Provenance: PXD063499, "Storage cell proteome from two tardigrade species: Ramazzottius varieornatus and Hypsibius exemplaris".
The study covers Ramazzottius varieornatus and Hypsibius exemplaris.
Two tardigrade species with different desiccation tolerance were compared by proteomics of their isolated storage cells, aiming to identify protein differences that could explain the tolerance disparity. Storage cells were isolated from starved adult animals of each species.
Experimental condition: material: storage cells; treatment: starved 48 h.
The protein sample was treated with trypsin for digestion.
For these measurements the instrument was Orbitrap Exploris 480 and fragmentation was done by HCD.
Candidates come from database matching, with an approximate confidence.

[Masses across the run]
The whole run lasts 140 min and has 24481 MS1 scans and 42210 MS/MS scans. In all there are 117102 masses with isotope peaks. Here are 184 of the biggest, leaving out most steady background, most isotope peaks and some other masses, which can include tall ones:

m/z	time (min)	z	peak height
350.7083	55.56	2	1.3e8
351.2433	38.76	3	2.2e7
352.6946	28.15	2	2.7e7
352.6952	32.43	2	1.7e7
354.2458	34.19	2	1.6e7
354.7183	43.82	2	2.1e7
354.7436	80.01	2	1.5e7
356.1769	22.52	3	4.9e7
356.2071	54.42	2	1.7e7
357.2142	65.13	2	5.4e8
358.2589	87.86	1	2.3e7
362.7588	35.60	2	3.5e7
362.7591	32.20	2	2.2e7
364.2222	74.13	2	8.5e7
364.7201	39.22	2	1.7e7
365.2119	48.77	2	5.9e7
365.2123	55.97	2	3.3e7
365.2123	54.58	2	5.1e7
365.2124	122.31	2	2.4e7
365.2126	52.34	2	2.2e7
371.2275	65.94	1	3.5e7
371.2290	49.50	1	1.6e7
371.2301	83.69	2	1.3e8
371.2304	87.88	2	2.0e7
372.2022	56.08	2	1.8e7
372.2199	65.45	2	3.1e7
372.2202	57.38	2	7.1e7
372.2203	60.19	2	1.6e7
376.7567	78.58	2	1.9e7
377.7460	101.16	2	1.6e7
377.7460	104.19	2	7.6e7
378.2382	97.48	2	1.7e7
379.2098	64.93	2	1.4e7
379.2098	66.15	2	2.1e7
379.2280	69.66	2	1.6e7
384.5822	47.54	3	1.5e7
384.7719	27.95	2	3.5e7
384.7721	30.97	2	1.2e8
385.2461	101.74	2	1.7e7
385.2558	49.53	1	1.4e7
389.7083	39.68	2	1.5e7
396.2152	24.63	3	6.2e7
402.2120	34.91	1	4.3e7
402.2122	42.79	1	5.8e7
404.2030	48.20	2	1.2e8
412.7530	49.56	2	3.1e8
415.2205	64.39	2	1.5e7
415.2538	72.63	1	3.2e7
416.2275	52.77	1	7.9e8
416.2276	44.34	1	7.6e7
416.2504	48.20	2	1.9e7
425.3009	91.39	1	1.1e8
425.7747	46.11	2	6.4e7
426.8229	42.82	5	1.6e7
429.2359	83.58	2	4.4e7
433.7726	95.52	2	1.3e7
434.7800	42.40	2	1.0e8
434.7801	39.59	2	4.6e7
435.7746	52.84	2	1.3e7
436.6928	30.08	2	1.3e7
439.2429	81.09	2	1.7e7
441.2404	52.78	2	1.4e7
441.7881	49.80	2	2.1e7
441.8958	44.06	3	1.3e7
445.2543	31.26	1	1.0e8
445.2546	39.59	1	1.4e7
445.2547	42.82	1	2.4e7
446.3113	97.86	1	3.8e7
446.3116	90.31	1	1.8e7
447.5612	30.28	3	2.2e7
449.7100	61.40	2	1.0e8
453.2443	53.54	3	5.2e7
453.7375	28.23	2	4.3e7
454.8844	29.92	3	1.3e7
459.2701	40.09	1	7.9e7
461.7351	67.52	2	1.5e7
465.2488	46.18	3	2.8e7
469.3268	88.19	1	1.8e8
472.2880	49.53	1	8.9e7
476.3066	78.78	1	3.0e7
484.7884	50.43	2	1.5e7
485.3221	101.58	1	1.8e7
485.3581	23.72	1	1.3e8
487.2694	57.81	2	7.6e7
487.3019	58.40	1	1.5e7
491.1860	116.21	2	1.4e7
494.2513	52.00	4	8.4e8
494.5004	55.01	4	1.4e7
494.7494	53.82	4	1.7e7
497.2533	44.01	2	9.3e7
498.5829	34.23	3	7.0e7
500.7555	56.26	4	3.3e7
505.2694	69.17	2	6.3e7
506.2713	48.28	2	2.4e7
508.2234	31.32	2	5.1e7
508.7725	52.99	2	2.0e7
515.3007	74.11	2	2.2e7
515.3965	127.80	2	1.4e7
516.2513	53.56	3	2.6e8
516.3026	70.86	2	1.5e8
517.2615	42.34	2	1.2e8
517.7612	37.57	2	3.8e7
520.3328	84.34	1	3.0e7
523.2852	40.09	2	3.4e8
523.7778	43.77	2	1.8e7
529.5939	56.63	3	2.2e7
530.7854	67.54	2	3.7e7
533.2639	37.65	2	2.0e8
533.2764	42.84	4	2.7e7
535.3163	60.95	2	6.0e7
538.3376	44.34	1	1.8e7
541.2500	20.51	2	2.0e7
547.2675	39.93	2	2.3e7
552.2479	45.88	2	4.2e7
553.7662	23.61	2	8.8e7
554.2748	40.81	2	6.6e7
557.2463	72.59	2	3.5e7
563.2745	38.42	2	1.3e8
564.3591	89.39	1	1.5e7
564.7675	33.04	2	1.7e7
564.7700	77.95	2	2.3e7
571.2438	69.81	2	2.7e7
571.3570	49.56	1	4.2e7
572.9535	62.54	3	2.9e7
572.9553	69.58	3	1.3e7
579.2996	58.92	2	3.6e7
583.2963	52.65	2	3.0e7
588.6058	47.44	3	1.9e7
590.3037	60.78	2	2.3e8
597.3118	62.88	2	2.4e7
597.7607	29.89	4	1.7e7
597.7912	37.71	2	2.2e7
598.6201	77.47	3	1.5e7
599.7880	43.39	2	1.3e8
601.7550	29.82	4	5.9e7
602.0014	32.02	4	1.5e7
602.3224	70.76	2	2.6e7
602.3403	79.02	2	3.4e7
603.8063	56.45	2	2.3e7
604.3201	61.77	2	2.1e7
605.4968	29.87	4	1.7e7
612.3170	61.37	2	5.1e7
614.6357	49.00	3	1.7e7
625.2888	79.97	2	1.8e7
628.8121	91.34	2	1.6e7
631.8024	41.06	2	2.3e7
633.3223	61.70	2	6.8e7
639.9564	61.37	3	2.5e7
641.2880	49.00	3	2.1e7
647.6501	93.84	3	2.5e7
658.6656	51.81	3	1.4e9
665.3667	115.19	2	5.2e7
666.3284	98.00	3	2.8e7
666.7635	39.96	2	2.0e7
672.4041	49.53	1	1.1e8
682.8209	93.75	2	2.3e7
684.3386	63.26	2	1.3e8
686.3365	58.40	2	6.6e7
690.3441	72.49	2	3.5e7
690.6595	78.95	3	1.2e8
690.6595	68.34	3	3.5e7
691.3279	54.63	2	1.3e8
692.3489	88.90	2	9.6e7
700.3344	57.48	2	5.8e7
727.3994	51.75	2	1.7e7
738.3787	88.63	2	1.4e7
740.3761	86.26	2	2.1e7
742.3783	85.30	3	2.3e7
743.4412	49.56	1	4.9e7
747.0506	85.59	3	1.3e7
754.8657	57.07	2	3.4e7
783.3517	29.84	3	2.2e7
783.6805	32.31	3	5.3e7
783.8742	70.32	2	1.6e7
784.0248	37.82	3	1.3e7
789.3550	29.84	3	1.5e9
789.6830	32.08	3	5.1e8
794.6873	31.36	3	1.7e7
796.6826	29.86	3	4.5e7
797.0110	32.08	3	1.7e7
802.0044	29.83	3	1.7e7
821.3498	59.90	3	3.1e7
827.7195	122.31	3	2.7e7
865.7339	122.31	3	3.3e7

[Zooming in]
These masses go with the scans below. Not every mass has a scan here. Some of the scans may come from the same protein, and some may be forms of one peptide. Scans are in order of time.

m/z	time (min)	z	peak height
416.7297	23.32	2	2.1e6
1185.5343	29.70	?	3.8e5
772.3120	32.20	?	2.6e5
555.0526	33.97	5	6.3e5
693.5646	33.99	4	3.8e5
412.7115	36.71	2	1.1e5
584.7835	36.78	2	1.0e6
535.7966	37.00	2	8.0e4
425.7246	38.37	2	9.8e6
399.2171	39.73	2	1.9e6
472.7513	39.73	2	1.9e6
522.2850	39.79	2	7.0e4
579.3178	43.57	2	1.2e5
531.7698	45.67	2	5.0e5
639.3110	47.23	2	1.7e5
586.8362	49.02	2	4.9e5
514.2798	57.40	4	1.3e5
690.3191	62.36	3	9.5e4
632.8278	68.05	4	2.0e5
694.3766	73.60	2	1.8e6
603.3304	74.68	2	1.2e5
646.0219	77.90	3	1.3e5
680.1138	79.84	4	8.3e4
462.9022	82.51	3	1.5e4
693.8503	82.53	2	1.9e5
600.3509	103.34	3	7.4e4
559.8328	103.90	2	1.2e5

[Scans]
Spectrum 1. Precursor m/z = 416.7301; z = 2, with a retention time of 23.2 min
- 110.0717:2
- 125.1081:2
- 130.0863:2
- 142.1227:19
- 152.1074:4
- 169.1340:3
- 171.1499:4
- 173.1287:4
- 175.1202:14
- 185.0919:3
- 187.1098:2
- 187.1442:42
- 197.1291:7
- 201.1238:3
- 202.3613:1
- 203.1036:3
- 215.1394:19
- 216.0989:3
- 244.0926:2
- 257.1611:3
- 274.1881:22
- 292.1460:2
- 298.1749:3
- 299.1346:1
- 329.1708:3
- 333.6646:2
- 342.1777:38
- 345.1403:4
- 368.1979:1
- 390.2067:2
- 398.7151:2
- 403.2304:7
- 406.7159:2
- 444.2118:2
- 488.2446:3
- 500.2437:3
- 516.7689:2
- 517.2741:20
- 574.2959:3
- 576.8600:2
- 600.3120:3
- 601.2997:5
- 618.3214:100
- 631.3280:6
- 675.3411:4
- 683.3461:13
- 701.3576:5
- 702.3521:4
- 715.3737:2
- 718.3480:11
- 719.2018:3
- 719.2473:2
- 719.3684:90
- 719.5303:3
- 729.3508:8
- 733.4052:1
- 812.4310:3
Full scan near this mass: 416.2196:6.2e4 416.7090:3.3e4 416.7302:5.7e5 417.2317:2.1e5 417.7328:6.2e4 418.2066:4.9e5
Top candidate: LTTDQVR 0.85
Source protein: Uncharacterized protein (BV898_03392, A0A1W0X4X8)
Peak annotations:
175.12 y(1) +R
274.19 y(2) +V
517.27 y(4) +DQ
618.32 y(5) +T
719.37 y(6) +T
215.14 b(2) +LT
257.16 y(2)-NH3
500.24 y(4)-NH3
600.31 y(5)-H2O
601.30 y(5)-NH3
701.36 y(6)-H2O
197.13 b(2)-H2O
298.17 b(3)-H2O
187.14 a(2)
185.09 int(TT-H2O)
203.10 int(TT)
216.10 int(DQ-CO)
244.09 int(DQ)
345.14 int(TDQ)
444.21 int(TDQV)

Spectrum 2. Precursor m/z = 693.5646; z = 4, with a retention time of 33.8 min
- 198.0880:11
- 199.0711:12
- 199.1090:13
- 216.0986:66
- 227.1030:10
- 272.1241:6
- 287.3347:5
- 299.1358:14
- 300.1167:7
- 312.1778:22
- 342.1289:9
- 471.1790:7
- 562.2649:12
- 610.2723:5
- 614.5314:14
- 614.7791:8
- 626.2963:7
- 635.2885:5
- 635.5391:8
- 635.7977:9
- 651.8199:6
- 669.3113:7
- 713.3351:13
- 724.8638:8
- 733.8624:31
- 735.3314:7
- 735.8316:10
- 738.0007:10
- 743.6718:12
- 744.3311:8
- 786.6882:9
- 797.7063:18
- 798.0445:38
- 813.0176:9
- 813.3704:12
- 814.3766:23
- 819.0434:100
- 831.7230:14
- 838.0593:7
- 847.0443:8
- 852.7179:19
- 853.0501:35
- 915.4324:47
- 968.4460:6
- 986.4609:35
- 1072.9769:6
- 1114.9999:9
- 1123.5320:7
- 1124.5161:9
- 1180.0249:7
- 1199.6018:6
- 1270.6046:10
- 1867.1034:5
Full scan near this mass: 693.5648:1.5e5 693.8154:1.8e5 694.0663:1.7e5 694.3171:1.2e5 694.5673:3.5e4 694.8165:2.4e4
Top candidate: NTTPEDEEM[Oxidation]NKPVFHATTSQGEHR 0.99
Source protein: Vitellogenin (RvY_01073-1, A0A1D1UL42, Ramazzottius varieornatus)
Peak annotations:
312.18 y(2) +HR
626.30 y(5) +QGE
713.34 y(6) +S
814.38 y(7) +T
915.43 y(8) +T
986.46 y(9) +A
1123.53 y(10) +H
562.26 y(10)^2
1270.60 y(11) +F
635.80 y(11)^2
733.86 y(13)^2 +PV
1115.00 y(19)^2
743.67 y(19)^3
786.69 y(20)^3 +E
819.04 y(21)^3 +P
614.53 y(21)^4
852.72 y(22)^3 +T
216.10 b(2) +NT
968.45 y(9)-H2O
724.86 y(13)-H2O^2
198.09 b(2)-H2O
199.07 b(2)-NH3
299.14 b(3)-H2O
300.12 b(3)-NH3
199.11 int(TP)
227.10 int(PE)
342.13 int(PED)
614.78 y(21)^4+i
853.05 y(22)^3+i

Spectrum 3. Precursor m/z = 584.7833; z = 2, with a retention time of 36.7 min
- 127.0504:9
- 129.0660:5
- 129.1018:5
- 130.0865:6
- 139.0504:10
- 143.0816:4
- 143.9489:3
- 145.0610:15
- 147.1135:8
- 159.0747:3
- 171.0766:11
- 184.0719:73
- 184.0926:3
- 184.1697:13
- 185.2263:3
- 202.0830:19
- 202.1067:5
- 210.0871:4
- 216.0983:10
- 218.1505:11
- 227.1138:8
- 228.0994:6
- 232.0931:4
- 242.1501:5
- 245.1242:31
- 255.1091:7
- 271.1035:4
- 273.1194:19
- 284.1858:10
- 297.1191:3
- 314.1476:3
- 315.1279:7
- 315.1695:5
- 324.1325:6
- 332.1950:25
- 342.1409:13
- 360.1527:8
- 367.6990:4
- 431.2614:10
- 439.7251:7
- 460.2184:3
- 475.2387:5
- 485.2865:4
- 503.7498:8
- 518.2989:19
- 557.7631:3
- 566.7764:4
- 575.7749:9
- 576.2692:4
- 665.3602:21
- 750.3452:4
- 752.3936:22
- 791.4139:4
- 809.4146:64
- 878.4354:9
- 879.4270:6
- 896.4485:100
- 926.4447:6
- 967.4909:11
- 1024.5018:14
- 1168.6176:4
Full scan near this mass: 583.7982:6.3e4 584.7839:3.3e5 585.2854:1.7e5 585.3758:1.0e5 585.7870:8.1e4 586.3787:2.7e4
Top candidate: GSGASGSFSVNAK 0.99
Source protein: Histone H1-delta (BV898_11407, A0A1W0WGV1)
Peak annotations:
147.11 y(1) +K
218.15 y(2) +A
332.20 y(3) +N
431.26 y(4) +V
518.30 y(5) +S
665.36 y(6) +F
752.39 y(7) +S
809.41 y(8) +G
896.45 y(9) +S
967.49 y(10) +A
1024.50 y(11) +G
145.06 b(2) +GS
202.08 b(3) +G
273.12 b(4) +A
360.15 b(5) +S
129.10 y(1)-H2O
130.09 y(1)-NH3
315.17 y(3)-NH3
367.70 y(7)-H2O^2
791.41 y(8)-H2O
878.44 y(9)-H2O
879.43 y(9)-NH3
439.73 y(9)-H2O^2
475.24 y(10)-H2O^2
503.75 y(11)-H2O^2
127.05 b(2)-H2O
184.07 b(3)-H2O
255.11 b(4)-H2O
342.14 b(5)-H2O
245.12 a(4)
575.77 prec-H2O^2
576.27 prec-NH3^2
129.07 int(GA)
216.10 int(SGA)
232.09 int(SGS)

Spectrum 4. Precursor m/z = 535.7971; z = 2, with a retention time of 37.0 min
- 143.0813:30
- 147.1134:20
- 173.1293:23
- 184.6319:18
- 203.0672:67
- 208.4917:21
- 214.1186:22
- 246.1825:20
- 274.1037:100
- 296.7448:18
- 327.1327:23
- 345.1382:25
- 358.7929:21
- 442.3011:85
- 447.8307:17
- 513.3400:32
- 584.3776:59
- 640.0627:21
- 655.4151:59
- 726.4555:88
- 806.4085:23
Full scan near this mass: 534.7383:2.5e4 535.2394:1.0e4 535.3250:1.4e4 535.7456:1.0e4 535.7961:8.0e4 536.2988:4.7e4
Top candidate: SDAAAAAAPVVK 0.99
Source protein: Histone H1-delta (BV898_11407, A0A1W0WGV1)
Peak annotations:
147.11 y(1) +K
246.18 y(2) +V
442.30 y(4) +PV
513.34 y(5) +A
584.38 y(6) +A
655.42 y(7) +A
726.46 y(8) +A
203.07 b(2) +SD
274.10 b(3) +A
345.14 b(4) +A
327.13 b(4)-H2O
143.08 int(AA)
214.12 int(AAA)

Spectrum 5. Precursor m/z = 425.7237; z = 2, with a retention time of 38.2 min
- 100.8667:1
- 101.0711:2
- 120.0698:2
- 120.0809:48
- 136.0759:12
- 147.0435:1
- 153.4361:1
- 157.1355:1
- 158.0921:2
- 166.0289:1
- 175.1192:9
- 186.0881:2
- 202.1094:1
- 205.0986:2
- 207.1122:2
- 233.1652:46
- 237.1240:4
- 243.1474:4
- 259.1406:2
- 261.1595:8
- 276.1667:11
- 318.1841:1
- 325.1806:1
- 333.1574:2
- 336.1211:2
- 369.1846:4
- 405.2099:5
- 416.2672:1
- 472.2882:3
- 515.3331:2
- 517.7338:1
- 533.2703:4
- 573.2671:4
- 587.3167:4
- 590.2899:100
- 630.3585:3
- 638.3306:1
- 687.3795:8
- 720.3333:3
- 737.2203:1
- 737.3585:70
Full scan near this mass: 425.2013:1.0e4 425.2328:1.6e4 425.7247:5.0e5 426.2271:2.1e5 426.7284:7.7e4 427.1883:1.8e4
Top candidate: IFGQETR 0.99
Source protein: Vitellogenin (RvY_01073-1, A0A1D1UL42, Ramazzottius varieornatus)
Peak annotations:
175.12 y(1) +R
276.17 y(2) +T
405.21 y(3) +E
533.27 y(4) +Q
590.29 y(5) +G
737.36 y(6) +F
369.18 y(6)^2
261.16 b(2) +IF
318.18 b(3) +G
158.09 y(1)-NH3
259.14 y(2)-NH3
573.27 y(5)-NH3
720.33 y(6)-NH3
243.15 b(2)-H2O
233.17 a(2)
186.09 int(GQ)
205.10 int(FG)
333.16 int(FGQ)
101.07 imm. Q
120.08 imm. F

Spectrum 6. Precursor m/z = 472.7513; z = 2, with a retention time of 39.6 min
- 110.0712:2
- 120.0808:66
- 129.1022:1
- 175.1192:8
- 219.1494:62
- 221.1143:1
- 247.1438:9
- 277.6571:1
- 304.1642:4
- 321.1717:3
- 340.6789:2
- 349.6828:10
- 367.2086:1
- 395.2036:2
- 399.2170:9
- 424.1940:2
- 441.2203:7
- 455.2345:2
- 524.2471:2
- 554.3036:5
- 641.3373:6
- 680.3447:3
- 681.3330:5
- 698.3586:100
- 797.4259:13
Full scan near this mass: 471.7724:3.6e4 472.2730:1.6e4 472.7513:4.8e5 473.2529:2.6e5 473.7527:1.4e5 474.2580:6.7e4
Top candidate: FVGSLHER 0.99
Source protein: Vitellogenin (RvY_01073-1, A0A1D1UL42, Ramazzottius varieornatus)
Peak annotations:
175.12 y(1) +R
441.22 y(3) +HE
554.30 y(4) +L
277.66 y(4)^2
698.36 y(6) +GS
349.68 y(6)^2
797.43 y(7) +V
399.22 y(7)^2
247.14 b(2) +FV
304.16 b(3) +G
641.34 b(6) +SLH
321.17 b(6)^2
424.19 y(3)-NH3
680.34 y(6)-H2O
681.33 y(6)-NH3
340.68 y(6)-H2O^2
219.15 a(2)
395.20 int(GSLH)
110.07 imm. H
120.08 imm. F

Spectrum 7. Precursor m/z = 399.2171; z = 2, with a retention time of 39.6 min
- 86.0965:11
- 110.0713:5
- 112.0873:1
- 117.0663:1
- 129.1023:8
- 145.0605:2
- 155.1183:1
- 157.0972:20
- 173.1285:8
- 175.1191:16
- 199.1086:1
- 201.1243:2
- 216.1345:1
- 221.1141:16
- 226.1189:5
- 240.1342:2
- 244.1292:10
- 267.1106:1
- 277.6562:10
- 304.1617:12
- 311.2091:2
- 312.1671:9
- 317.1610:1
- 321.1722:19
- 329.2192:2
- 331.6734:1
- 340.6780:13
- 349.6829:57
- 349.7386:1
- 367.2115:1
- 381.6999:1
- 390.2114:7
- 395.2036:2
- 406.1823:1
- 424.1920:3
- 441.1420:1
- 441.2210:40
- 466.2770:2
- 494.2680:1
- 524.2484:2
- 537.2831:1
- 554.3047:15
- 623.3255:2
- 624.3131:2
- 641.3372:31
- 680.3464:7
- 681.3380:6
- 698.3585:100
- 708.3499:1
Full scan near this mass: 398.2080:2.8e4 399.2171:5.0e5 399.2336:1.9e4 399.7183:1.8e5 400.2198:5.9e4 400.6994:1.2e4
Against scan 6, this peptide measures about 147.07 Da lighter. The two peak together, so the shorter may have broken off the longer in the ion source. The peaks in common include scan 6's y(1), y(3), y(4), y(4)^2, y(6) and y(6)^2. Shifted by that mass: scan 6's b(3) to 157.10 (b(2) here), b(6) to 494.27 (b(5) here).
Top candidate: VGSLHER 0.99
Source protein: Vitellogenin (RvY_01073-1, A0A1D1UL42, Ramazzottius varieornatus)
Peak annotations:
175.12 y(1) +R
304.16 y(2) +E
441.22 y(3) +H
554.30 y(4) +L
277.66 y(4)^2
641.34 y(5) +S
321.17 y(5)^2
698.36 y(6) +G
349.68 y(6)^2
157.10 b(2) +VG
244.13 b(3) +S
494.27 b(5) +LH
424.19 y(3)-NH3
537.28 y(4)-NH3
624.31 y(5)-NH3
680.35 y(6)-H2O
681.34 y(6)-NH3
340.68 y(6)-H2O^2
226.12 b(3)-H2O
129.10 a(2)
216.13 a(3)
466.28 a(5)
390.21 prec-H2O^2
117.07 int(GS-CO)
145.06 int(GS)
173.13 int(SL-CO)
201.12 int(SL)
267.11 int(HE)
395.20 int(GSLH)
86.10 imm. L/I
110.07 imm. H
112.09 imm. R-NH3

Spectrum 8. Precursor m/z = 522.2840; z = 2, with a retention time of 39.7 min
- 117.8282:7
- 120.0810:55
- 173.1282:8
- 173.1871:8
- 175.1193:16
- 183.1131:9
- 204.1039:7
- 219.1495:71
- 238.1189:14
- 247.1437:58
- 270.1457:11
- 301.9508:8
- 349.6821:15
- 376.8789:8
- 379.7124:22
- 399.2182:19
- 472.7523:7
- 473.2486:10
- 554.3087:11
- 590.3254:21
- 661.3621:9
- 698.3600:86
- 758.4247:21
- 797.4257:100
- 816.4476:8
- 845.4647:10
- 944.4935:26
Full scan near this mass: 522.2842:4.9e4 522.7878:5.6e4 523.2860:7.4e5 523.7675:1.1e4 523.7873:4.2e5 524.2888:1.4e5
Relative to scan 6, this peptide measures about 99.07 Da heavier. The peaks in common include scan 6's y(1), y(4), y(6), y(6)^2, y(7) and y(7)^2.
Top candidate: VFVGSLHER 0.95
Source protein: Vitellogenin (RvY_01073-1, A0A1D1UL42, Ramazzottius varieornatus)
Peak annotations:
175.12 y(1) +R
554.31 y(4) +LHE
698.36 y(6) +GS
349.68 y(6)^2
797.43 y(7) +V
399.22 y(7)^2
944.49 y(8) +F
472.75 y(8)^2
247.14 b(2) +VF
219.15 a(2)
120.08 imm. F

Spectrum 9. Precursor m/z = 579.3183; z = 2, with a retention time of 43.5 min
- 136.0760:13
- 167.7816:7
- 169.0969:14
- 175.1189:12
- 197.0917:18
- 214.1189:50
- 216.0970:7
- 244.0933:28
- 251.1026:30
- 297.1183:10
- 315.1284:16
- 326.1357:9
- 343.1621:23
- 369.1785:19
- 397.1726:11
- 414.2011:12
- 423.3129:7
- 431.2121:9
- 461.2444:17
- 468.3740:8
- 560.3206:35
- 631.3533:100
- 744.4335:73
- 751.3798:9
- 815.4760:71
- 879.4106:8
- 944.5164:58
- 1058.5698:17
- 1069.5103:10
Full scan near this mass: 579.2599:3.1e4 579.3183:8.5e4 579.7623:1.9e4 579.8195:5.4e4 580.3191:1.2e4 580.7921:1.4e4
Top candidate: VNEALAVNTAR 0.99
Source protein: Ubiquitin-conjugating enzyme E2 N (BV898_01825, A0A1W0XA61)
Peak annotations:
175.12 y(1) +R
461.24 y(4) +NTA
560.32 y(5) +V
631.35 y(6) +A
744.43 y(7) +L
815.48 y(8) +A
944.52 y(9) +E
1058.57 y(10) +N
214.12 b(2) +VN
343.16 b(3) +E
414.20 b(4) +A
197.09 b(2)-NH3
326.14 b(3)-NH3
397.17 b(4)-NH3
216.10 int(NT)
244.09 int(NE)
297.12 int(NEA-H2O)
315.13 int(NEA)

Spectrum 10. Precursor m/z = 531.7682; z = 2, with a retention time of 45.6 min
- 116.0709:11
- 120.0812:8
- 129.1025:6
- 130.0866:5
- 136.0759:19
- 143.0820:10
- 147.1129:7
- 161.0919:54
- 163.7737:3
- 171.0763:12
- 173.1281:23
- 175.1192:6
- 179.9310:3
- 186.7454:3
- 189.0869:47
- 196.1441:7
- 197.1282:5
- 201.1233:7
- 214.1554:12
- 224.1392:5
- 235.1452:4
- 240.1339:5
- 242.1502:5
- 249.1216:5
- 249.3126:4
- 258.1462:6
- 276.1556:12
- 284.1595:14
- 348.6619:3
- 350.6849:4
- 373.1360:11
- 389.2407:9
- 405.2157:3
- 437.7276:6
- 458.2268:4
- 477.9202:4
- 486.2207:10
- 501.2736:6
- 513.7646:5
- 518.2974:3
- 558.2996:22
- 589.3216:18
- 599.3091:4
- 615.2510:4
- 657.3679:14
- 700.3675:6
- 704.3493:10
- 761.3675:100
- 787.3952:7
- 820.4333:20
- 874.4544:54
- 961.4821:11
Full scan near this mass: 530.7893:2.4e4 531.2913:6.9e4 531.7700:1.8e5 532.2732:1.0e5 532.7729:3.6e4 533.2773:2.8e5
Top candidate: TSLGDAEIEK 0.99
Source protein: EF-hand domain-containing protein (BV898_12517, A0A1W0WDI4)
Peak annotations:
147.11 y(1) +K
276.16 y(2) +E
389.24 y(3) +I
589.32 y(5) +AE
704.35 y(6) +D
761.37 y(7) +G
874.45 y(8) +L
437.73 y(8)^2
961.48 y(9) +S
189.09 b(2) +TS
787.40 b(8)
129.10 y(1)-H2O
130.09 y(1)-NH3
258.15 y(2)-H2O
171.08 b(2)-H2O
284.16 b(3)-H2O
161.09 a(2)
173.13 int(SL-CO)
201.12 int(SL)
373.14 int(GDAE)

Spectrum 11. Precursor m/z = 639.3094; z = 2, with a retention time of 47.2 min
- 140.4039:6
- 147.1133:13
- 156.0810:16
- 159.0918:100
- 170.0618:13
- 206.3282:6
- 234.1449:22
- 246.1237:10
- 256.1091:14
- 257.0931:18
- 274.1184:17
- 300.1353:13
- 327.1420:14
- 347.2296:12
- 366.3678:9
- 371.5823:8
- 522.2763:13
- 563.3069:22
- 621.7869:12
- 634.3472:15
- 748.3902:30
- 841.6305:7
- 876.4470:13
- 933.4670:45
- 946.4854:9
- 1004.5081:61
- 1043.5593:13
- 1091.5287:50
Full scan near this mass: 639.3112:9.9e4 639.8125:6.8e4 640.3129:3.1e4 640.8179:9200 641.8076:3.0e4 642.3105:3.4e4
Top candidate: WSAGQNASELSK 0.99
Source protein: Cytochrome b-c1 complex subunit 2, mitochondrial (BV898_09288, A0A1W0WN45)
Peak annotations:
147.11 y(1) +K
234.14 y(2) +S
347.23 y(3) +L
563.31 y(5) +SE
634.35 y(6) +A
748.39 y(7) +N
876.45 y(8) +Q
933.47 y(9) +G
1004.51 y(10) +A
1091.53 y(11) +S
274.12 b(2) +WS
256.11 b(2)-H2O
327.14 b(3)-H2O
246.12 a(2)
159.09 imm. W

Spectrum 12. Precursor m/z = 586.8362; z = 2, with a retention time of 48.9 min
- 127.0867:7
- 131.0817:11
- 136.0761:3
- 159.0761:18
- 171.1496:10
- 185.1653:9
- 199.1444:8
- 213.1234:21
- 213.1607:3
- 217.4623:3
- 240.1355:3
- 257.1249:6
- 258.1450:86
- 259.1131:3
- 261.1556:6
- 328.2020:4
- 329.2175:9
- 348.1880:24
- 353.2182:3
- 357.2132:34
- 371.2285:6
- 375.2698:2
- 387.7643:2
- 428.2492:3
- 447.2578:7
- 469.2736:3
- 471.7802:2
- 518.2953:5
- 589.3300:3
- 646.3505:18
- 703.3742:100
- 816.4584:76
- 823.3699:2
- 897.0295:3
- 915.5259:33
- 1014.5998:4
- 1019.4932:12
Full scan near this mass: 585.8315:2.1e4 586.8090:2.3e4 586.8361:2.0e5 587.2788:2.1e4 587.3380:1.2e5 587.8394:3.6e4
Top candidate: SAVVIGGAAVSGGK 0.99
Source protein: Chitin-binding type-2 domain-containing protein (BV898_01636, A0A1W0XAL6)
Peak annotations:
261.16 y(3) +GGK
348.19 y(4) +S
447.26 y(5) +V
518.30 y(6) +A
589.33 y(7) +A
646.35 y(8) +G
703.37 y(9) +G
816.46 y(10) +I
915.53 y(11) +V
1014.60 y(12) +V
159.08 b(2) +SA
258.15 b(3) +V
357.21 b(4) +V
240.14 b(3)-H2O
131.08 a(2)
329.22 a(4)
171.15 int(VV-CO)
185.17 int(VI-CO)
199.14 int(VV)
213.16 int(VI)
257.12 int(GGAA)

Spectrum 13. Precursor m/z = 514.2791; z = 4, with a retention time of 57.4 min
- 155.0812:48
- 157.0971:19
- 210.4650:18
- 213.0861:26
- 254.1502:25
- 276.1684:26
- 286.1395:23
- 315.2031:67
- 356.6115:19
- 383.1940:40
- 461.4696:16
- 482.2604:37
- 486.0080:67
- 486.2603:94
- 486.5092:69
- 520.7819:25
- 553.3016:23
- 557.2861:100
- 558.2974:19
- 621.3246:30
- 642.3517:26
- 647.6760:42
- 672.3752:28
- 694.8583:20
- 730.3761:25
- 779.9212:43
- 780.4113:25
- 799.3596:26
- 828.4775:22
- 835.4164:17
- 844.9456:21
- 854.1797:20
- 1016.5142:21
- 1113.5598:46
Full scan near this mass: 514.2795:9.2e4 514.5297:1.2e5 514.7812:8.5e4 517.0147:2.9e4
Top candidate: IPGVEVAFKPDASANDKPAK 0.90
Source protein: Cytochrome b-c1 complex subunit 2, mitochondrial (BV898_09288, A0A1W0WN45)
Peak annotations:
315.20 y(3) +PAK
672.38 y(6) +NDK
1016.51 y(10)
1113.56 y(11) +P
557.29 y(11)^2
621.32 y(12)^2 +K
694.86 y(13)^2 +F
730.38 y(14)^2 +A
779.92 y(15)^2 +V
647.68 y(19)^3
486.01 y(19)^4
835.42 y(16)-H2O^2
254.15 int(PGV)
286.14 int(GVE)
383.19 int(PGVE)
482.26 int(PGVEV)
553.30 int(PGVEVA)
486.26 y(19)^4+i
486.51 y(19)^4+2i

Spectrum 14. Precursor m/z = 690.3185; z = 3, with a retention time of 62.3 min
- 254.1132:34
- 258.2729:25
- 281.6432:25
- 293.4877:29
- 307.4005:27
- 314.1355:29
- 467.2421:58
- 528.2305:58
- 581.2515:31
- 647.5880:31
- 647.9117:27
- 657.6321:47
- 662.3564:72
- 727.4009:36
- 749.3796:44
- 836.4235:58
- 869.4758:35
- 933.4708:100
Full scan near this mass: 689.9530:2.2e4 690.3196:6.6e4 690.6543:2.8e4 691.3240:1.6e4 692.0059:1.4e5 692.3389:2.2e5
Top candidate: SSSSM[Oxidation]LPTDVDPSSPTAM[Oxidation]VK 0.60
Source protein: DUF19 domain-containing protein (BV898_04444, A0A1W0X2H8), if the peptide is right
Peak annotations:
662.36 y(6)
749.38 y(7) +S
836.42 y(8) +S
933.47 y(9) +P
467.24 y(9)^2
869.48 y(9)-CH4SO
314.14 int(PTD)
528.23 int(PTDVD)

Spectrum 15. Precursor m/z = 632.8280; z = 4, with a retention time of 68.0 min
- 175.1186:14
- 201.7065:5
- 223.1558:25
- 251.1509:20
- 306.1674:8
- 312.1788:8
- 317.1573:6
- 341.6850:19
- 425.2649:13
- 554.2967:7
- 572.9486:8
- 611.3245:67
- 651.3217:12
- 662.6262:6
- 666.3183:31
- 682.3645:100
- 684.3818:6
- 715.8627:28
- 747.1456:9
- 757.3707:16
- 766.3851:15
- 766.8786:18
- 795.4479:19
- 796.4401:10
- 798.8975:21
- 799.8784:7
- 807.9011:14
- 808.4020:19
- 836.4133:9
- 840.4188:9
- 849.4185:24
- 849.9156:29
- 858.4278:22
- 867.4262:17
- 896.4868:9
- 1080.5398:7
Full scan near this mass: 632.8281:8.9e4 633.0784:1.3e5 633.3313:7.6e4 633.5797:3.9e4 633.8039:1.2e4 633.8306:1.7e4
Top candidate: HIGQSQITVDHDVTTTIAGEIHR 0.99
Source protein: Vitellogenin (RvY_01073-1, A0A1D1UL42, Ramazzottius varieornatus)
Peak annotations:
175.12 y(1) +R
312.18 y(2) +H
425.26 y(3) +I
554.30 y(4) +E
611.32 y(5) +G
306.17 y(5)^2
682.36 y(6) +A
341.69 y(6)^2
795.45 y(7) +I
896.49 y(8) +T
251.15 b(2) +HI
651.32 b(6)
666.32 b(12)^2
715.86 b(13)^2 +V
766.39 b(14)^2 +T
867.43 b(16)^2 +TT
317.16 b(6)-H2O^2
757.37 b(14)-H2O^2
807.90 b(15)-H2O^2
808.40 b(15)-NH3^2
858.43 b(16)-H2O^2
223.16 a(2)

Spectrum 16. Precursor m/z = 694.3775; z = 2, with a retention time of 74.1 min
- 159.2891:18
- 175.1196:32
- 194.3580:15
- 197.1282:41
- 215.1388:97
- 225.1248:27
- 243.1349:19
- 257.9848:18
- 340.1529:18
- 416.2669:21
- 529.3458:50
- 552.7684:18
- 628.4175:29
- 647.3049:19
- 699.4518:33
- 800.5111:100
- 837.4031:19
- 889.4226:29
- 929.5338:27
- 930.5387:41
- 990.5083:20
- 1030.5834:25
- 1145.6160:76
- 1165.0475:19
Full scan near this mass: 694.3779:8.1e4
Top candidate: EIDTETAVLIQR 0.99
Source protein: Vitellogenin (RvY_01073-1, A0A1D1UL42, Ramazzottius varieornatus)
Peak annotations:
175.12 y(1) +R
416.27 y(3) +IQ
529.35 y(4) +L
628.42 y(5) +V
699.45 y(6) +A
800.51 y(7) +T
929.53 y(8) +E
1030.58 y(9) +T
1145.62 y(10) +D
243.13 b(2) +EI
225.12 b(2)-H2O
340.15 b(3)-H2O
215.14 a(2)

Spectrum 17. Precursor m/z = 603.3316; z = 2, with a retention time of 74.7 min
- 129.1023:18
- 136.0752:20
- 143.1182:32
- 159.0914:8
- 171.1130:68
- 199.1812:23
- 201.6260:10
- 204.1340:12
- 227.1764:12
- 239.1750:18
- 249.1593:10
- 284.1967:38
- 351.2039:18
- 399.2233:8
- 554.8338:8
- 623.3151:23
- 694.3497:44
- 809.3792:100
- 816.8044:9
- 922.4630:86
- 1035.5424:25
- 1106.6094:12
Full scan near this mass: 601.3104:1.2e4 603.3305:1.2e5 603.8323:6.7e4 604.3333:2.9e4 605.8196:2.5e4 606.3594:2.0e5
Top candidate: VAILDAGSQFGK 0.99
Source protein: GMP synthase (glutamine-hydrolyzing) (BV898_07195, A0A1W0WU77)
Peak annotations:
204.13 y(2) +GK
351.20 y(3) +F
623.32 y(6) +GSQ
694.35 y(7) +A
809.38 y(8) +D
922.46 y(9) +L
1035.54 y(10) +I
171.11 b(2) +VA
284.20 b(3) +I
129.10 y(1)-H2O
143.12 a(2)
199.18 int(IL-CO)
227.18 int(IL)

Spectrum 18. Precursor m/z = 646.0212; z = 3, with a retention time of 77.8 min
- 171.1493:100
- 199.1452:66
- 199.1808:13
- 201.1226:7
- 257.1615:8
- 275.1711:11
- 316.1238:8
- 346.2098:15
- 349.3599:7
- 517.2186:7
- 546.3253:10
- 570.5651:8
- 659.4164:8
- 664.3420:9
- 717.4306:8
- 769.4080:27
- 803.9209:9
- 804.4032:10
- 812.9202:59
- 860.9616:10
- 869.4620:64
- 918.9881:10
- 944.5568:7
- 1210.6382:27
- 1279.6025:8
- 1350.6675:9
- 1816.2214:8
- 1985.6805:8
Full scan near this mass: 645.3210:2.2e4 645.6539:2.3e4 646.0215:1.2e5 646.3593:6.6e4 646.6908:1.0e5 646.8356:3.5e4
Top candidate: VVISGGNVGHDELLSLAQK 0.99
Source protein: Cytochrome b-c1 complex subunit 2, mitochondrial (BV898_09288, A0A1W0WN45)
Peak annotations:
275.17 y(2) +QK
346.21 y(3) +A
546.33 y(5) +SL
659.42 y(6) +L
1210.64 y(11)
769.41 y(15)^2
812.92 y(16)^2 +S
869.46 y(17)^2 +I
918.99 y(18)^2 +V
199.15 b(2) +VV
257.16 y(2)-H2O
803.92 y(16)-H2O^2
804.40 y(16)-NH3^2
860.96 y(17)-NH3^2
171.15 a(2)
201.12 int(IS)
316.12 int(SGGN)

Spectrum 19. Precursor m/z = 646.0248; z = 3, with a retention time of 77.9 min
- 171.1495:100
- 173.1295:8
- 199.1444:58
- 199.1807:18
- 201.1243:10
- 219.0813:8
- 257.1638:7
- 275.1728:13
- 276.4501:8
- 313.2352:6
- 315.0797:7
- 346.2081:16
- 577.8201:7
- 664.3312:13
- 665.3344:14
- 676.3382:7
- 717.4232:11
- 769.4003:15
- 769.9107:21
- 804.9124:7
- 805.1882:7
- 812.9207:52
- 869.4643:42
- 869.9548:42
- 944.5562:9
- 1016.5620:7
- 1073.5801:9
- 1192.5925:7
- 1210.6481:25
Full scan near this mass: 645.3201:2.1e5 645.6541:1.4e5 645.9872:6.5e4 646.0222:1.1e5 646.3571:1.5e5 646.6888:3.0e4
Same precursor as scan 18 and at about the same time. Shared peaks include scan 18's b(2), y(2), y(3), y(11), y(15)^2, y(16)^2 and y(17)^2.
Top candidate: VVISGGNVGHDELLSLAQK 0.90
Source protein: Cytochrome b-c1 complex subunit 2, mitochondrial (BV898_09288, A0A1W0WN45)
Peak annotations:
275.17 y(2) +QK
346.21 y(3) +A
1016.56 y(9)
1210.65 y(11) +GH
769.40 y(15)^2
812.92 y(16)^2 +S
869.46 y(17)^2 +I
199.14 b(2) +VV
257.16 y(2)-H2O
171.15 a(2)
173.13 int(IS-CO)
201.12 int(IS)

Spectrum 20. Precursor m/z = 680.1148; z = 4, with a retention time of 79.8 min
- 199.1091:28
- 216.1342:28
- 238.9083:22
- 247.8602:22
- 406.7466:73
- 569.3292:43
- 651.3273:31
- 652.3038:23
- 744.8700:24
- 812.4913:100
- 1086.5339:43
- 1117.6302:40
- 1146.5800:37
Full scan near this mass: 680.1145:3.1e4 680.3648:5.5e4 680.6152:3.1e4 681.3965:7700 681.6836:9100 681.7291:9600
Top candidate: SKPLPSPHAEQEWISAFPEITKPK 0.60
Source protein: Vitellogenin (RvY_01073-1, A0A1D1UL42, Ramazzottius varieornatus), if the peptide is right
Peak annotations:
812.49 y(7)
406.75 y(7)^2
1117.63 y(10) +SAF
1146.58 y(20)^2
216.13 b(2) +SK
651.33 b(12)^2
199.11 b(2)-NH3
569.33 int(PEITK)

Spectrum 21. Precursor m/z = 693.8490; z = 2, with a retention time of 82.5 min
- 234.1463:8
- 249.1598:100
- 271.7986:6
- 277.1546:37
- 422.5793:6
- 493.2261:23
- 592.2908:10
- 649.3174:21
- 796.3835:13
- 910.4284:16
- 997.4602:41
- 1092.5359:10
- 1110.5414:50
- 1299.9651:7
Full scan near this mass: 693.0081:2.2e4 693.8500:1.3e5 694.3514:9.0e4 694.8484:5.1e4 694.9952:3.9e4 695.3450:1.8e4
Top candidate: YILSNFGVGSDSK 0.99
Source protein: Histone H1-delta (BV898_11407, A0A1W0WGV1)
Peak annotations:
234.15 y(2) +SK
493.23 y(5) +GSD
592.29 y(6) +V
649.32 y(7) +G
796.38 y(8) +F
910.43 y(9) +N
997.46 y(10) +S
1110.54 y(11) +L
277.15 b(2) +YI
1092.54 y(11)-H2O
249.16 a(2)

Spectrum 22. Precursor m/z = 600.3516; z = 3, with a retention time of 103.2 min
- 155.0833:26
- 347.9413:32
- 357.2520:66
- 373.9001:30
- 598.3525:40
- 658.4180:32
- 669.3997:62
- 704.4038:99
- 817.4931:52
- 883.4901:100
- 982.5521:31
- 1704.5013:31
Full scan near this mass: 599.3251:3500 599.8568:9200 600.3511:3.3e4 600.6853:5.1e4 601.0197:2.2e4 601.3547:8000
Top candidate: KLEGAVAVDVLSM[Oxidation]LPLK 0.90
Source protein: Vitellogenin (RvY_01073-1, A0A1D1UL42, Ramazzottius varieornatus)
Peak annotations:
357.25 y(3) +PLK
704.40 y(6) +SM[Oxidation]L
817.49 y(7) +L
598.35 b(6)
669.40 b(7) +A
883.49 b(9) +VD
982.55 b(10) +V

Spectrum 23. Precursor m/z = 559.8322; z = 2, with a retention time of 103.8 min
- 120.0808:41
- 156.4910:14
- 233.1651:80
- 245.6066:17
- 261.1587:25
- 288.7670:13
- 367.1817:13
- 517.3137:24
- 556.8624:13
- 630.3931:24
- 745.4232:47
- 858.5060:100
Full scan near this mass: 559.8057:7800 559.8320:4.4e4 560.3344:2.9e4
Top candidate: FIIDLITQR 0.99
Source protein: Vitellogenin (RvY_01073-1, A0A1D1UL42, Ramazzottius varieornatus)
Peak annotations:
517.31 y(4)
630.39 y(5) +L
745.42 y(6) +D
858.51 y(7) +I
261.16 b(2) +FI
233.17 a(2)
120.08 imm. F

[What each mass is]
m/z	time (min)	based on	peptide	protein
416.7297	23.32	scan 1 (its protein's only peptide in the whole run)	LTTDQVR	Uncharacterized protein (A0A1W0X4X8) (rests on one peptide)
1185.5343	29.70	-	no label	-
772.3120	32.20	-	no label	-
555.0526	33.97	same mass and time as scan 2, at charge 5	NTTPEDEEM[Oxidation]NKPVFHATTSQGEHR	Vitellogenin (A0A1D1UL42)
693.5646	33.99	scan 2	NTTPEDEEM[Oxidation]NKPVFHATTSQGEHR	Vitellogenin (A0A1D1UL42)
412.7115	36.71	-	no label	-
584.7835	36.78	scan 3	GSGASGSFSVNAK	Histone H1-delta (A0A1W0WGV1)
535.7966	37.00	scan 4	SDAAAAAAPVVK	Histone H1-delta (A0A1W0WGV1)
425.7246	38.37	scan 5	IFGQETR	Vitellogenin (A0A1D1UL42)
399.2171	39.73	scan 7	VGSLHER	Vitellogenin (A0A1D1UL42)
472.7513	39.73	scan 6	FVGSLHER	Vitellogenin (A0A1D1UL42)
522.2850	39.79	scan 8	VFVGSLHER	Vitellogenin (A0A1D1UL42)
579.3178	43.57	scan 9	VNEALAVNTAR	Ubiquitin-conjugating enzyme E2 N (A0A1W0XA61)
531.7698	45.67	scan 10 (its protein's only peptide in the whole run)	TSLGDAEIEK	EF-hand domain-containing protein (A0A1W0WDI4) (rests on one peptide)
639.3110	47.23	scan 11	WSAGQNASELSK	Cytochrome b-c1 complex subunit 2, mitochondrial (A0A1W0WN45)
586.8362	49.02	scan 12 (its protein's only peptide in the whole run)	SAVVIGGAAVSGGK	Chitin-binding type-2 domain-containing protein (A0A1W0XAL6) (rests on one peptide)
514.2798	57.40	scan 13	IPGVEVAFKPDASANDKPAK	Cytochrome b-c1 complex subunit 2, mitochondrial (A0A1W0WN45)
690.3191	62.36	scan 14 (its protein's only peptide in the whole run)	SSSSM[Oxidation]LPTDVDPSSPTAM[Oxidation]VK (uncertain)	DUF19 domain-containing protein (A0A1W0X2H8), if the peptide is right (rests on one peptide)
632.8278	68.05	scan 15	HIGQSQITVDHDVTTTIAGEIHR	Vitellogenin (A0A1D1UL42)
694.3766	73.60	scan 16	EIDTETAVLIQR	Vitellogenin (A0A1D1UL42)
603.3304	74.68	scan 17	VAILDAGSQFGK	GMP synthase (glutamine-hydrolyzing) (A0A1W0WU77)
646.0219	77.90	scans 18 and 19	VVISGGNVGHDELLSLAQK	Cytochrome b-c1 complex subunit 2, mitochondrial (A0A1W0WN45)
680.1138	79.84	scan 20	SKPLPSPHAEQEWISAFPEITKPK (uncertain)	Vitellogenin (A0A1D1UL42), if the peptide is right
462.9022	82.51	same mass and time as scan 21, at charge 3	YILSNFGVGSDSK	Histone H1-delta (A0A1W0WGV1)
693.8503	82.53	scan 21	YILSNFGVGSDSK	Histone H1-delta (A0A1W0WGV1)
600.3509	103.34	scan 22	KLEGAVAVDVLSM[Oxidation]LPLK	Vitellogenin (A0A1D1UL42)
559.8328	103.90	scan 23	FIIDLITQR	Vitellogenin (A0A1D1UL42)

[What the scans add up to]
- Scans 2, 5, 6, 7, 8, 15, 16, 22 and 23: 9 peptides of Vitellogenin (RvY_01073-1, A0A1D1UL42, Ramazzottius varieornatus). These scans cover residues 101-109, 438-449, 510-526, 906-912, 924-932, 1002-1024 and 1116-1139 of its 1785 residues. Scan 20 may belong here too.
- Scans 3, 4 and 21: 3 peptides of Histone H1-delta (BV898_11407, A0A1W0WGV1). These scans cover residues 2-13, 84-96 and 120-132 of its 306 residues.
- Scans 11, 13, 18 and 19: 3 peptides of Cytochrome b-c1 complex subunit 2, mitochondrial (BV898_09288, A0A1W0WN45). These scans cover residues 15-33, 53-72 and 122-133 of its 276 residues.